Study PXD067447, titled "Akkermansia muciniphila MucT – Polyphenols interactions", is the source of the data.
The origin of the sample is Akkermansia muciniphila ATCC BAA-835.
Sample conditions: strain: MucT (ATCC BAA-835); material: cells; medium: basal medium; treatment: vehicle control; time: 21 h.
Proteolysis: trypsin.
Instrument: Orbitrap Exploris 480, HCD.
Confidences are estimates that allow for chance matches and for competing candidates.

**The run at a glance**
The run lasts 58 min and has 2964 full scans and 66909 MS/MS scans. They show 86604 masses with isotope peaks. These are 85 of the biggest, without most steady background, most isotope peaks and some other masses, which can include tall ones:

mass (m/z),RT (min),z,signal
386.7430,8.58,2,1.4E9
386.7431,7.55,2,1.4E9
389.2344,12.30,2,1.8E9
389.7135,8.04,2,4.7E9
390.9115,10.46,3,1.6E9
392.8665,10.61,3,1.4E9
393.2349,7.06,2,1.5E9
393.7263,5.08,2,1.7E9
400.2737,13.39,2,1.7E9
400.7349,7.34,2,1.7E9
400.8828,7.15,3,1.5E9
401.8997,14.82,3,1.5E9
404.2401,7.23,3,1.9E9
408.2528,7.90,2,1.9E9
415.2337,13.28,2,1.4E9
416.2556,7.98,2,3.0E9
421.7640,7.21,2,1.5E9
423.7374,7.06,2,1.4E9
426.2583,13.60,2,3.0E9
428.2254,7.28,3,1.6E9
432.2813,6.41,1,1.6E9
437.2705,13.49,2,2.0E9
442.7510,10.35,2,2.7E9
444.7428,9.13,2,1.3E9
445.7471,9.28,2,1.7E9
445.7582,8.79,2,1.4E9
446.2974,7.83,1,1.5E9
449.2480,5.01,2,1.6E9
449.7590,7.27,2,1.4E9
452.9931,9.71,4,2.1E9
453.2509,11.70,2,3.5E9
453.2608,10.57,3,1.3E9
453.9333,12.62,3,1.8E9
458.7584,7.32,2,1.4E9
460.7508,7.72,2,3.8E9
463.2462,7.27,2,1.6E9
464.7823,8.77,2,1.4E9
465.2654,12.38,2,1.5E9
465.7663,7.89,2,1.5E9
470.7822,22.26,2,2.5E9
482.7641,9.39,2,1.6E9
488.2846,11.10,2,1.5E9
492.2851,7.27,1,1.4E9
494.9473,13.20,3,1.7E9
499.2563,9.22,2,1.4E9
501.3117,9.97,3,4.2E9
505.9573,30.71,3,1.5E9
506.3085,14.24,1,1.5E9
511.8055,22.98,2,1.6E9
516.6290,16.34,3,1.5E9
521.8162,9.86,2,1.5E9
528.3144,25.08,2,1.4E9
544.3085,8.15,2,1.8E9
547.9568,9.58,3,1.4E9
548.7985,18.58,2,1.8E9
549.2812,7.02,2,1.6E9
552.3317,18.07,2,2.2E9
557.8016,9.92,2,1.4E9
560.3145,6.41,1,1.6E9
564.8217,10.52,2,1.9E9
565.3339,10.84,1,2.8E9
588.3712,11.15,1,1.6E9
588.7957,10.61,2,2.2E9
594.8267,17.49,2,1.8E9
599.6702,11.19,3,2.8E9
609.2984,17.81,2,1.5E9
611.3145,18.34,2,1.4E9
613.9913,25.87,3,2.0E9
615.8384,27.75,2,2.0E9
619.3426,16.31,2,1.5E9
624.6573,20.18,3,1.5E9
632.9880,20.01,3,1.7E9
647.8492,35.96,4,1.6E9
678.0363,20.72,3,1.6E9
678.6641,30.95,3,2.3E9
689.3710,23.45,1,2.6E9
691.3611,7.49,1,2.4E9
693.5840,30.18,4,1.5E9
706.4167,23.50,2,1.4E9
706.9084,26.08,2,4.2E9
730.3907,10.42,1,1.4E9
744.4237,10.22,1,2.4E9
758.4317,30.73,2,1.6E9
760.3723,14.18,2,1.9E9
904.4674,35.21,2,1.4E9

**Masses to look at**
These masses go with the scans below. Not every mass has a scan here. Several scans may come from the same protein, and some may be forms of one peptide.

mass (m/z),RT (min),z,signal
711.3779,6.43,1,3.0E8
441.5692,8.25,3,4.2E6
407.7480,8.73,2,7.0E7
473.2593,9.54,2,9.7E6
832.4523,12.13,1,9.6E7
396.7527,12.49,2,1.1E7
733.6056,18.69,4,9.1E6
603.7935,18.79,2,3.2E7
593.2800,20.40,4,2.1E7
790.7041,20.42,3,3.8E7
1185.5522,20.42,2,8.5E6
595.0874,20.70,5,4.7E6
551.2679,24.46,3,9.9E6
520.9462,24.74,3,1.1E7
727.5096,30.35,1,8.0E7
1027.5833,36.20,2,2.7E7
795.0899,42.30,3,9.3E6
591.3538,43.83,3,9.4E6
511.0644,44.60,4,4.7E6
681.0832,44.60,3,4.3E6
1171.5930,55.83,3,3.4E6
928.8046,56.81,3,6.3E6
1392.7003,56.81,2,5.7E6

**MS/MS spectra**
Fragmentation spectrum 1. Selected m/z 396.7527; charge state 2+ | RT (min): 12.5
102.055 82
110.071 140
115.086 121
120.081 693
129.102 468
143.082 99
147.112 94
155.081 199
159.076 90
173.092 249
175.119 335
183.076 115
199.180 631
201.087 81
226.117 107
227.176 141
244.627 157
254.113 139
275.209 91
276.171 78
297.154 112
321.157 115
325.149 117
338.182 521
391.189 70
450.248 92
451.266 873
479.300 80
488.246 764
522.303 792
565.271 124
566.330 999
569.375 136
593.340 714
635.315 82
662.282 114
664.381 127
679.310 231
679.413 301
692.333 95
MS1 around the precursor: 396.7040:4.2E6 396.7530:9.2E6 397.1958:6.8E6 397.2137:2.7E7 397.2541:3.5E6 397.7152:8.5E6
Peaks accounted for: y1 at 147.112, y2 at 275.209, y4 at 479.300, y5 at 566.330, y6 at 679.413, b2 at 227.176, y1-H2O at 129.102, a2 at 199.180, F immonium at 120.081
Interpretation: LLSGFKK
Probability: 0.99
Likely also present: EAAALYR [z=2] - y1 at 175.119, b2 at 201.087, y2 at 338.182, y3 at 451.266, y4 at 522.303, y5 at 593.340, y6 at 664.381

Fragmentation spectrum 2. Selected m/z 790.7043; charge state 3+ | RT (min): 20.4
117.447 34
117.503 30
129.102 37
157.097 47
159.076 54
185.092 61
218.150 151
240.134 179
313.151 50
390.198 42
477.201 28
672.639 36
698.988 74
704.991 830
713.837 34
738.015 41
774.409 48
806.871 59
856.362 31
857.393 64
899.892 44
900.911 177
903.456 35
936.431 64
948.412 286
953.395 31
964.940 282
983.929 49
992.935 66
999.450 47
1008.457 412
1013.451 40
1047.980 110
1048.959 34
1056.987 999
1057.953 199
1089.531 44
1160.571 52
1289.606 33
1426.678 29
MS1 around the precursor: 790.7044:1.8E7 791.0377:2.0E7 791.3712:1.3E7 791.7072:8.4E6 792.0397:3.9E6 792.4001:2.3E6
Peaks accounted for: y2 at 218.150, y4 at 390.198, y7 at 774.409, y8 at 903.456, y9 at 1089.531, y10 at 1160.571, y11 at 1289.606, y12 at 1426.678, y12^2 at 713.837, y14^2 at 806.871, y15^2 at 857.393, y16^2 at 900.911, y17^2 at 936.431, y18^2 at 964.940, y19^2 at 1008.457, y20^2 at 1056.987, y20^3 at 704.991, y21^3 at 738.015, b2 at 159.076, y1-H2O at 129.102, y19-H2O^2 at 999.450, y20-H2O^2 at 1047.980, b3-H2O at 240.134, int. PS-CO at 157.097, int. PS at 185.092, int. PSGA at 313.151
Interpretation: ASVPSGASTGEHEAWELRDGDAK
Probability: 0.99

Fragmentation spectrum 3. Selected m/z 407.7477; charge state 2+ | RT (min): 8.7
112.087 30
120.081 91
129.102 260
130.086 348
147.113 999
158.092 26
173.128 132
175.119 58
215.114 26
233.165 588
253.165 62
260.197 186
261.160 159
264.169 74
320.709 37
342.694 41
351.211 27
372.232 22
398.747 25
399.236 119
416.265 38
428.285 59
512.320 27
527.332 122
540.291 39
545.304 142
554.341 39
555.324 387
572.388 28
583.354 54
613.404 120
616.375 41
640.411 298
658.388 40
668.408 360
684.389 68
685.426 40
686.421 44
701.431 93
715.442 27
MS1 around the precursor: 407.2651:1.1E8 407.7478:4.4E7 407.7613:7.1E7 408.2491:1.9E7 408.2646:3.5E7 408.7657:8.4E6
Peaks accounted for: y1 at 175.119, y4 at 416.265, y5 at 545.304, y6^2 at 351.211, b3 at 399.236, b4 at 512.320, b5 at 583.354, y1-NH3 at 158.092, y2-NH3 at 215.114, y6-NH3 at 684.389, y6-NH3^2 at 342.694, b2-NH3 at 253.165, prec-H2O^2 at 398.747, R-NH3 immonium at 112.087
Interpretation: LREIAGR
Probability: 0.90

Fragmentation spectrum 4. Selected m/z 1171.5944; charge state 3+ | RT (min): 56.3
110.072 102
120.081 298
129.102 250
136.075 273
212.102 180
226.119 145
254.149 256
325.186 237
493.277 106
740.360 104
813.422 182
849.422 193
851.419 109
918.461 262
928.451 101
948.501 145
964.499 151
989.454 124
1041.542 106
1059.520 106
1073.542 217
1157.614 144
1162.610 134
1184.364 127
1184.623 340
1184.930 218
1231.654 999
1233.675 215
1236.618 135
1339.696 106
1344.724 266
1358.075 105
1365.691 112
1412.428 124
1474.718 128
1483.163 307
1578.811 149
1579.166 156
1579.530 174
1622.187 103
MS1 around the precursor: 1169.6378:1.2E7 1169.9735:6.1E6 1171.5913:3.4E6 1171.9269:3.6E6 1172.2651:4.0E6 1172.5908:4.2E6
Peaks accounted for: y7 at 851.419, y8 at 964.499, y11 at 1231.654, y12 at 1344.724, b9 at 1073.542, b10 at 1236.618, b13^2 at 740.360, F immonium at 120.081, Y immonium at 136.075
Interpretation: TTLEQRMNVYGADFAGVDSLLPAVLMTEMIAR
Probability: 0.60
Also possible: another sequence or form, 0.40

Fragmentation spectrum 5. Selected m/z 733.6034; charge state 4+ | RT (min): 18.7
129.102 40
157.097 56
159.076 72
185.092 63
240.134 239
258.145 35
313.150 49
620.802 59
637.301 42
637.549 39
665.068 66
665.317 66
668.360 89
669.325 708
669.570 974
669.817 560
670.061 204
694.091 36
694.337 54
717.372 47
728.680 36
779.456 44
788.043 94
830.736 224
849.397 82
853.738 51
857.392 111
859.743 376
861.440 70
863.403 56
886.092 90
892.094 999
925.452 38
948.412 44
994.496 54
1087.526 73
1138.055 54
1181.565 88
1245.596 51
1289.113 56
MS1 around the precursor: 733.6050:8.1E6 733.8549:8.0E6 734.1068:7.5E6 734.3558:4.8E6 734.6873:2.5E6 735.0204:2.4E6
Against scan 2, the neutral mass is about 561.29 Da heavier. Shared peaks include that scan's b2. Moved by the same mass, divided by the ion's charge: scan 2's y2 to 779.456 (y7 here), y12^2 to 994.496 (y17^2 here), y14^2 to 1087.526 (y19^2 here), y15^2 to 1138.055 (y20^2 here), y16^2 to 1181.565 (y21^2 here).
Peaks accounted for: y7 at 779.456, y12^2 at 668.360, y15^2 at 861.440, y17^2 at 994.496, y19^2 at 1087.526, y20^2 at 1138.055, y21^2 at 1181.565, y21^3 at 788.043, y23^2 at 1245.596, y23^3 at 830.736, y24^2 at 1289.113, y24^3 at 859.743, y25^3 at 892.094, y25^4 at 669.325, y26^4 at 694.091, b2 at 159.076, b3 at 258.145, y1-H2O at 129.102, b3-H2O at 240.134, int. PS-CO at 157.097, int. PS at 185.092, int. PSGA at 313.150, y25^4+i at 669.570, y25^4+2i at 669.817, y25^4+3i at 670.061, y26^4+i at 694.337
Interpretation: ASVPSGASTGEHEAWELRDGDAKRYGGK
Probability: 0.90

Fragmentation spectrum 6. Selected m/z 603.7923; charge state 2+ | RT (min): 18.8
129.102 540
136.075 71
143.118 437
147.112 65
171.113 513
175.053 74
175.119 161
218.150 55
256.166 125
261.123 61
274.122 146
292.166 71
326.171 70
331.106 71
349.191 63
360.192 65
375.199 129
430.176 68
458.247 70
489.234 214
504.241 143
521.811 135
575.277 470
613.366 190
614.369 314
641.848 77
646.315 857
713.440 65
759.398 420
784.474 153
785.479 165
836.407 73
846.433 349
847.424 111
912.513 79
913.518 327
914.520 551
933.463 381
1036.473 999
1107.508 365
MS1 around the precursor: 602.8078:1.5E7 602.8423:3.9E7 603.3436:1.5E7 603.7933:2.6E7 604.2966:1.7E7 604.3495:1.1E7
Peaks accounted for: y1 at 175.119, y3 at 375.199, y4 at 504.241, y5 at 575.277, y6 at 646.315, y7 at 759.398, y8 at 846.433, y9 at 933.463, y10 at 1036.473, y11 at 1107.508, b2 at 171.113, b3 at 274.122, b5-H2O at 430.176, a2 at 143.118, int. AC at 175.053, int. LAA at 256.166
Interpretation: VACSSLAAEAER
Probability: 0.99

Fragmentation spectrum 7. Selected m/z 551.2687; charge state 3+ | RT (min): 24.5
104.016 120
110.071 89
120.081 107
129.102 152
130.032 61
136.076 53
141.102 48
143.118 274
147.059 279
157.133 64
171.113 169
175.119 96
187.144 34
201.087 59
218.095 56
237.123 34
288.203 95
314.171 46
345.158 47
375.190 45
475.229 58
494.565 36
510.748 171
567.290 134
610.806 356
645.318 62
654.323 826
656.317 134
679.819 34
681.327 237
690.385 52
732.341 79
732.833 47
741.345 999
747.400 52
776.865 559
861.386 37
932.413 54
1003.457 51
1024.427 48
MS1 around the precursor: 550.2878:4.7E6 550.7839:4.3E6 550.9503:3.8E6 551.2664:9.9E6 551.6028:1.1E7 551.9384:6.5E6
Peaks accounted for: y1 at 175.119, y6^2 at 375.190, y8^2 at 475.229, y9^2 at 510.748, y10^2 at 567.290, y11^2 at 610.806, y12^2 at 654.323, y13^2 at 741.345, y13^3 at 494.565, y14^2 at 776.865, b2 at 171.113, b3 at 345.158, y6-NH3 at 732.341, y7-NH3 at 861.386, y9-NH3 at 1003.457, y12-H2O^2 at 645.318, y13-NH3^2 at 732.833, a2 at 143.118, int. AE at 201.087
Interpretation: VAC(pam)SSLAAEAERMSR
Probability: 0.90

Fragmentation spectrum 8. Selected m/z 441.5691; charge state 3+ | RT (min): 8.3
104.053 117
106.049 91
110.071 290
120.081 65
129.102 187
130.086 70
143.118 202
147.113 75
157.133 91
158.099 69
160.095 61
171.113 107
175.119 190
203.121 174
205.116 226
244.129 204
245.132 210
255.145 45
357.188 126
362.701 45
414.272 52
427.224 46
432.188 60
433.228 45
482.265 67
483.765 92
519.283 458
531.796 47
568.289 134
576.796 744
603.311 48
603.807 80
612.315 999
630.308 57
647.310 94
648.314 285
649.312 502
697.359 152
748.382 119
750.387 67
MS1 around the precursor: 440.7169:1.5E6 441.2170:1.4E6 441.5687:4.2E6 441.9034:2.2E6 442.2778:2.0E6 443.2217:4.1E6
Peaks accounted for: y1 at 175.119, y5 at 568.289, y6^2 at 362.701, y7^2 at 427.224, y8^2 at 483.765, y9^2 at 519.283, y10^2 at 576.796, y11^2 at 612.315, b2 at 171.113, y3-NH3 at 357.188, y11-H2O^2 at 603.311, y11-NH3^2 at 603.807, a2 at 143.118, H immonium at 110.071
Interpretation: VADALERGHAQR
Probability: 0.99

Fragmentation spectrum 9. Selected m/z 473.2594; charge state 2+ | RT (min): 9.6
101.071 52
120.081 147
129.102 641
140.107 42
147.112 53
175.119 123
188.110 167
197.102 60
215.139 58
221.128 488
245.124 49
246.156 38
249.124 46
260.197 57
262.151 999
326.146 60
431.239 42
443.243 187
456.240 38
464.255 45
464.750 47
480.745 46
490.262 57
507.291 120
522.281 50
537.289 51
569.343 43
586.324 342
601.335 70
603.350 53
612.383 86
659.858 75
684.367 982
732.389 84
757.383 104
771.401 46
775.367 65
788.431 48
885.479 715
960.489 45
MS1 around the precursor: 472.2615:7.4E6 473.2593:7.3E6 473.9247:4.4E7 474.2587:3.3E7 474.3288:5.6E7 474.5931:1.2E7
Peaks accounted for: y1 at 175.119, y2 at 262.151, y4 at 490.262, y5 at 603.350, y6 at 732.389, b5 at 569.343, b6 at 684.367, b7 at 771.401, y2-NH3 at 245.124, y5-NH3 at 586.324, b2-NH3 at 197.102, b3-NH3 at 326.146, prec-H2O^2 at 464.255, prec-NH3^2 at 464.750
Interpretation: GREIIDSR
Probability: 0.75
Also possible: GREILDSR, 0.20
The I/L forms fit the peaks equally well.

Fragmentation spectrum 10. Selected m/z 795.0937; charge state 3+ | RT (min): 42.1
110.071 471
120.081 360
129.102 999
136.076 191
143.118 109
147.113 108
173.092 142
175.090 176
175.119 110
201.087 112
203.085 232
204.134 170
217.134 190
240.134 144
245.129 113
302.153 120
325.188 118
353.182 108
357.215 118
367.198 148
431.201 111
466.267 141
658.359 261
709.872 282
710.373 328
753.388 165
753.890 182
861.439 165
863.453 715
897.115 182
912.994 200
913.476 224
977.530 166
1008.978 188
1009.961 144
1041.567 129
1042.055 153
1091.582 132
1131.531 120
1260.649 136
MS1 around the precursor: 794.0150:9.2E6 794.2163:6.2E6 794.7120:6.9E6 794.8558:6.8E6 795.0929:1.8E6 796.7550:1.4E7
Peaks accounted for: y1 at 147.113, y2 at 204.134, y3 at 367.198, y4 at 466.267, y15^2 at 863.453, y16^2 at 912.994, b2 at 203.085, b3 at 302.153, b6 at 658.359, y1-H2O at 129.102, a2 at 175.090, int. VEK at 357.215, F immonium at 120.081, Y immonium at 136.076
Interpretation: AMVEKVPFEAAVNRFIDVYGK
Probability: 0.90

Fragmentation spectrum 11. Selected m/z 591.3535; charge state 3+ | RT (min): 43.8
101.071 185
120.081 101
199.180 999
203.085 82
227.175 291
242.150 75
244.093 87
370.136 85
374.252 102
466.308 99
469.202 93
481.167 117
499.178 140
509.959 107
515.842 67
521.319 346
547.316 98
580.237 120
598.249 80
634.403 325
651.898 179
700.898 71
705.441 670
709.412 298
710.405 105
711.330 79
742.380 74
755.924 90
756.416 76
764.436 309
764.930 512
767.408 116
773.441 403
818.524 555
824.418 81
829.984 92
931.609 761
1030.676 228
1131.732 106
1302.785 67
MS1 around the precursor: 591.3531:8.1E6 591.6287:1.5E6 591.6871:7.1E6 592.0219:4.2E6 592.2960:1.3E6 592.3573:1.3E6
Peaks accounted for: y3 at 374.252, y4 at 521.319, y5 at 634.403, y6 at 705.441, y7 at 818.524, y8 at 931.609, y8^2 at 466.308, y9 at 1030.676, y9^2 at 515.842, y10 at 1131.732, y12 at 1302.785, y12^2 at 651.898, y13^2 at 709.412, y14^2 at 773.441, y15^2 at 829.984, b2 at 227.175, b7 at 742.380, y13-NH3^2 at 700.898, y14-H2O^2 at 764.436, y14-NH3^2 at 764.930, b8-NH3 at 824.418, a2 at 199.180, int. LQ at 242.150, int. QD at 244.093, Q immonium at 101.071, F immonium at 120.081
Interpretation: LLQDGNTVLLALFARK
Probability: 0.99

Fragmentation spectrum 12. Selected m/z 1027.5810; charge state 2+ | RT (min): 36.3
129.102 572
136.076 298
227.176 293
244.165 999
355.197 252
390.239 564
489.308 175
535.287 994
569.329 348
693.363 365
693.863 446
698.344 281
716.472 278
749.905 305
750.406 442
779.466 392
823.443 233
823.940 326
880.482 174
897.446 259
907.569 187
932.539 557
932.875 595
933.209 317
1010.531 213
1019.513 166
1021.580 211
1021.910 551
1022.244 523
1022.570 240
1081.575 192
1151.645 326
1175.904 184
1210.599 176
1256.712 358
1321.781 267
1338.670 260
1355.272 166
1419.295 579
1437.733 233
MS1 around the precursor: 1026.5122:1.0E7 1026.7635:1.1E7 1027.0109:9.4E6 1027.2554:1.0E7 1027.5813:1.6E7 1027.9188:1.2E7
Peaks accounted for: y5 at 535.287, y6 at 698.344, y8 at 897.446, y9 at 1010.531, y10 at 1081.575, y11 at 1210.599, y12 at 1338.670, y13 at 1437.733, b2 at 227.176, b3 at 390.239, b4 at 489.308, b6 at 716.472, y1-H2O at 129.102, Y immonium at 136.076
Interpretation: LIYVKVQEALAQYPGFSK
Probability: 0.90

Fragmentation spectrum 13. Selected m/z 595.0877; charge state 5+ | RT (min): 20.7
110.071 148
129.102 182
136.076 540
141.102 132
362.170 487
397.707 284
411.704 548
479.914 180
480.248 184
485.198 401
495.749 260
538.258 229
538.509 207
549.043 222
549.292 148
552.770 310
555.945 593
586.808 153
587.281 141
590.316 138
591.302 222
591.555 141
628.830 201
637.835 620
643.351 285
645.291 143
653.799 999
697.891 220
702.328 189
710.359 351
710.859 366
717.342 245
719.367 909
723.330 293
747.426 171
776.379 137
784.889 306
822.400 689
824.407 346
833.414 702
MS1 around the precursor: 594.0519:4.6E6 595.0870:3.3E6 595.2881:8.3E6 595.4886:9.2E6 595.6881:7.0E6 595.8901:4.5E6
Peaks accounted for: y10^2 at 637.835, y11^2 at 719.367, y11^3 at 479.914, y12^2 at 784.889, y13^2 at 833.414, y13^3 at 555.945, y18^3 at 717.342, b5 at 723.330, b5^2 at 362.170, b6 at 822.400, b6^2 at 411.704, b8^2 at 495.749, b9^2 at 552.770, b11^2 at 653.799, b12^2 at 702.328, y10-H2O^2 at 628.830, y11-H2O^2 at 710.359, y11-NH3^2 at 710.859, y12-NH3^2 at 776.379, y13-H2O^2 at 824.407, b10-H2O^2 at 587.281, b11-NH3^2 at 645.291, int. PANSD at 485.198, H immonium at 110.071, Y immonium at 136.076, y11^3+i at 480.248
Interpretation: YHRHEVPANSDPMYGELELRDRMR
Probability: 0.90

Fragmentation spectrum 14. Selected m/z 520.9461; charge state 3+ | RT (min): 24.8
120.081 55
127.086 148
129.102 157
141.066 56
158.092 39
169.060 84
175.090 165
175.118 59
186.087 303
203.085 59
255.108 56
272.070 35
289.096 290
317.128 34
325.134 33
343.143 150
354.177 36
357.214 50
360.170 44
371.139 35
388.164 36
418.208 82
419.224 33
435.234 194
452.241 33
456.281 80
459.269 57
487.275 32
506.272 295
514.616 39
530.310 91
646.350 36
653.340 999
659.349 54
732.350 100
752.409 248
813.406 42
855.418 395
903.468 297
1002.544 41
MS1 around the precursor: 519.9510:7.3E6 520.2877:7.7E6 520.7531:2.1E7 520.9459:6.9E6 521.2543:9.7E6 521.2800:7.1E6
Peaks accounted for: y1 at 175.118, y4 at 459.269, y5 at 530.310, y6 at 659.349, y8 at 903.468, y8^2 at 452.241, y9 at 1002.544, b2 at 203.085, y1-NH3 at 158.092, a2 at 175.090, F immonium at 120.081
Interpretation: AMVEKVPFEAAVNR
Probability: 0.99
Likely also present: ANCVFAPYR [z=2] - b2 at 186.087, b3 at 289.096, b4 at 388.164, y3 at 435.234, y4 at 506.272, y5 at 653.340, y6 at 752.409, y7 at 855.418

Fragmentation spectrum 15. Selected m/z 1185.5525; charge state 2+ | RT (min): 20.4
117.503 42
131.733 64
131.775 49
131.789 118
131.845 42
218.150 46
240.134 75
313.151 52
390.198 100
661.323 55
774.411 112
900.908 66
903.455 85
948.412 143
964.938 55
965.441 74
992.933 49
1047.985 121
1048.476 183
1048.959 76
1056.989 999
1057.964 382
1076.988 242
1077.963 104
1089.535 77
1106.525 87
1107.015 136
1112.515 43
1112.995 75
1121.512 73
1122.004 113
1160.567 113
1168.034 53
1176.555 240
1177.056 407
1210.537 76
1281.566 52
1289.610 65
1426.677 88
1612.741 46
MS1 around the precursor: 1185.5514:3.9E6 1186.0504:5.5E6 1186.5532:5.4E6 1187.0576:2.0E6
The same neutral mass as scan 2, at another charge and at about the same time. The peaks in common include scan 2's y8, y9, y10, y11, y12, y16^2, y18^2 and y20^2.
Peaks accounted for: y2 at 218.150, y4 at 390.198, y6 at 661.323, y7 at 774.411, y8 at 903.455, y9 at 1089.535, y10 at 1160.567, y11 at 1289.610, y12 at 1426.677, y14 at 1612.741, y16^2 at 900.908, y18^2 at 964.938, y20^2 at 1056.989, y21^2 at 1106.525, b13 at 1210.537, b14 at 1281.566, b21^2 at 1076.988, b22^2 at 1112.515, y20-H2O^2 at 1047.985, y20-NH3^2 at 1048.476, b3-H2O at 240.134, prec-H2O^2 at 1176.555, prec-NH3^2 at 1177.056, int. PSGA at 313.151, y18^2+i at 965.441
Interpretation: ASVPSGASTGEHEAWELRDGDAK
Probability: 0.99

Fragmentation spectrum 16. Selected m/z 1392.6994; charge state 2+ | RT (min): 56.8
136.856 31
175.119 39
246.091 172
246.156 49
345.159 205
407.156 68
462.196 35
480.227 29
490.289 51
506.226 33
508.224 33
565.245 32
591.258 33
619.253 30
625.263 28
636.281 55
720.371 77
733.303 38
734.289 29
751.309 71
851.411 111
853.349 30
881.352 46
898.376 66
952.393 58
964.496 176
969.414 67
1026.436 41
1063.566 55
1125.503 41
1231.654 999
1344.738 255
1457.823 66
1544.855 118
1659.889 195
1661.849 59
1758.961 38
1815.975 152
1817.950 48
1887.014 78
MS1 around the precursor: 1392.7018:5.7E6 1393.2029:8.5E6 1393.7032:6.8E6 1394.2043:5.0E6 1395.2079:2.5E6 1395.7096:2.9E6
Peaks accounted for: y1 at 175.119, y2 at 246.156, y6 at 720.371, y7 at 851.411, y8 at 964.496, y9 at 1063.566, y11 at 1231.654, y12 at 1344.738, y13 at 1457.823, y14 at 1544.855, y15 at 1659.889, y16 at 1758.961, y17 at 1815.975, y18 at 1887.014, b2 at 246.091, b3 at 345.159, b4 at 508.224, b5 at 565.245, b6 at 636.281, b7 at 751.309, b8 at 898.376, b9 at 969.414, b10 at 1026.436, b11 at 1125.503, b6-NH3 at 619.253, b7-H2O at 733.303, b7-NH3 at 734.289, b8-NH3 at 881.352, b9-NH3 at 952.393, a4 at 480.227, int. YGAD at 407.156
Interpretation: MNVYGADFAGVDSLLPAVLMTEMIAR
Probability: 0.99

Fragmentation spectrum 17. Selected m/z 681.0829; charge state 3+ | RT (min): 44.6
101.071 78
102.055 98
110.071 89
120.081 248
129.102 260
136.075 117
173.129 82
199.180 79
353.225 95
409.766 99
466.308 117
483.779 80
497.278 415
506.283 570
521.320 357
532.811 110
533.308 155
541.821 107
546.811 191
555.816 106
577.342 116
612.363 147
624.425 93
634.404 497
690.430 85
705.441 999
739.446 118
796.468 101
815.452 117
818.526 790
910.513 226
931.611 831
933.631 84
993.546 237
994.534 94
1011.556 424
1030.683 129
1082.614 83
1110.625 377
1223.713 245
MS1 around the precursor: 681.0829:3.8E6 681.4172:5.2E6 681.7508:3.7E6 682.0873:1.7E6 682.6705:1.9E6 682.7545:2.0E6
Relative to scan 11, this peptide measures about 269.19 Da heavier. Recurring here: scan 11's y4, y5, y6, y7, y8, y8^2 and y9. Shifted by that mass: scan 11's b7 to 1011.556 (b9 here).
Peaks accounted for: y4 at 521.320, y5 at 634.404, y6 at 705.441, y6^2 at 353.225, y7 at 818.526, y7^2 at 409.766, y8 at 931.611, y8^2 at 466.308, y9 at 1030.683, b5 at 624.425, b6 at 739.446, b7 at 796.468, b8 at 910.513, b9 at 1011.556, b9^2 at 506.283, b10 at 1110.625, b10^2 at 555.816, b11 at 1223.713, b11^2 at 612.363, y1-H2O at 129.102, b9-H2O at 993.546, b9-NH3 at 994.534, b9-H2O^2 at 497.278, b10-H2O^2 at 546.811, Q immonium at 101.071, F immonium at 120.081
Interpretation: LRLLQDGNTVLLALFARK
Probability: 0.99

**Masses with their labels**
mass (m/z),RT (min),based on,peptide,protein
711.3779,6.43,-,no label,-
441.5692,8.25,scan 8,VADALERGHAQR,Metal dependent phosphohydrolase (B2UQN4)
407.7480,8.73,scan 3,LREIAGR,LicD family protein (B2UMK8)
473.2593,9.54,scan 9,GREIIDSR (I or L uncertain),eno
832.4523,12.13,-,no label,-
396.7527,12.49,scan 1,LLSGFKK,LicD family protein (B2UMK8)
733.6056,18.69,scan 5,ASVPSGASTGEHEAWELRDGDAKRYGGK,eno
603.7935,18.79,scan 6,VACSSLAAEAER,Metal dependent phosphohydrolase (B2UQN4)
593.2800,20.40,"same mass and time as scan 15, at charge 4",ASVPSGASTGEHEAWELRDGDAK,eno
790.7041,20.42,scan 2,ASVPSGASTGEHEAWELRDGDAK,eno
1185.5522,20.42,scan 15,ASVPSGASTGEHEAWELRDGDAK,eno
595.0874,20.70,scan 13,YHRHEVPANSDPMYGELELRDRMR,Metal dependent phosphohydrolase (B2UQN4)
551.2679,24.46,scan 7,VAC(pam)SSLAAEAERMSR,Metal dependent phosphohydrolase (B2UQN4)
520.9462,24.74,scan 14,AMVEKVPFEAAVNR,LicD family protein (B2UMK8)
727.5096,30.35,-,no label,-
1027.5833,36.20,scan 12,LIYVKVQEALAQYPGFSK,Metal dependent phosphohydrolase (B2UQN4)
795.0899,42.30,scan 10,AMVEKVPFEAAVNRFIDVYGK,LicD family protein (B2UMK8)
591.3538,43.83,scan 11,LLQDGNTVLLALFARK,LicD family protein (B2UMK8)
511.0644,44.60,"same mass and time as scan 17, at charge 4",LRLLQDGNTVLLALFARK,LicD family protein (B2UMK8)
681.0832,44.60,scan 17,LRLLQDGNTVLLALFARK,LicD family protein (B2UMK8)
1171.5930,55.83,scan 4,TTLEQRMNVYGADFAGVDSLLPAVLMTEMIAR (uncertain),"Metal dependent phosphohydrolase (B2UQN4), if the peptide is right"
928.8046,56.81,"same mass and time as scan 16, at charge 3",MNVYGADFAGVDSLLPAVLMTEMIAR,Metal dependent phosphohydrolase (B2UQN4)
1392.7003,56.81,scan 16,MNVYGADFAGVDSLLPAVLMTEMIAR,Metal dependent phosphohydrolase (B2UQN4)

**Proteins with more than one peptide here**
- Scans 1, 3, 10, 11, 14 and 17: 6 peptides of LicD family protein (Amuc_1746, B2UMK8). These scans cover residues 19-25, 65-82, 182-188 and 292-312 of its 319 residues.
- Scans 2, 5, 9 and 15: 3 peptides of Enolase (eno, A0AAX0WI26). These scans cover residues 11-18 and 37-64 of its 429 residues.
- Scans 6, 7, 8, 12, 13 and 16: 6 peptides of Metal dependent phosphohydrolase (Amuc_0937, B2UQN4). These scans cover residues 129-146, 247-261, 268-293, 423-446 and 456-467 of its 518 residues. Scan 4 may belong here too.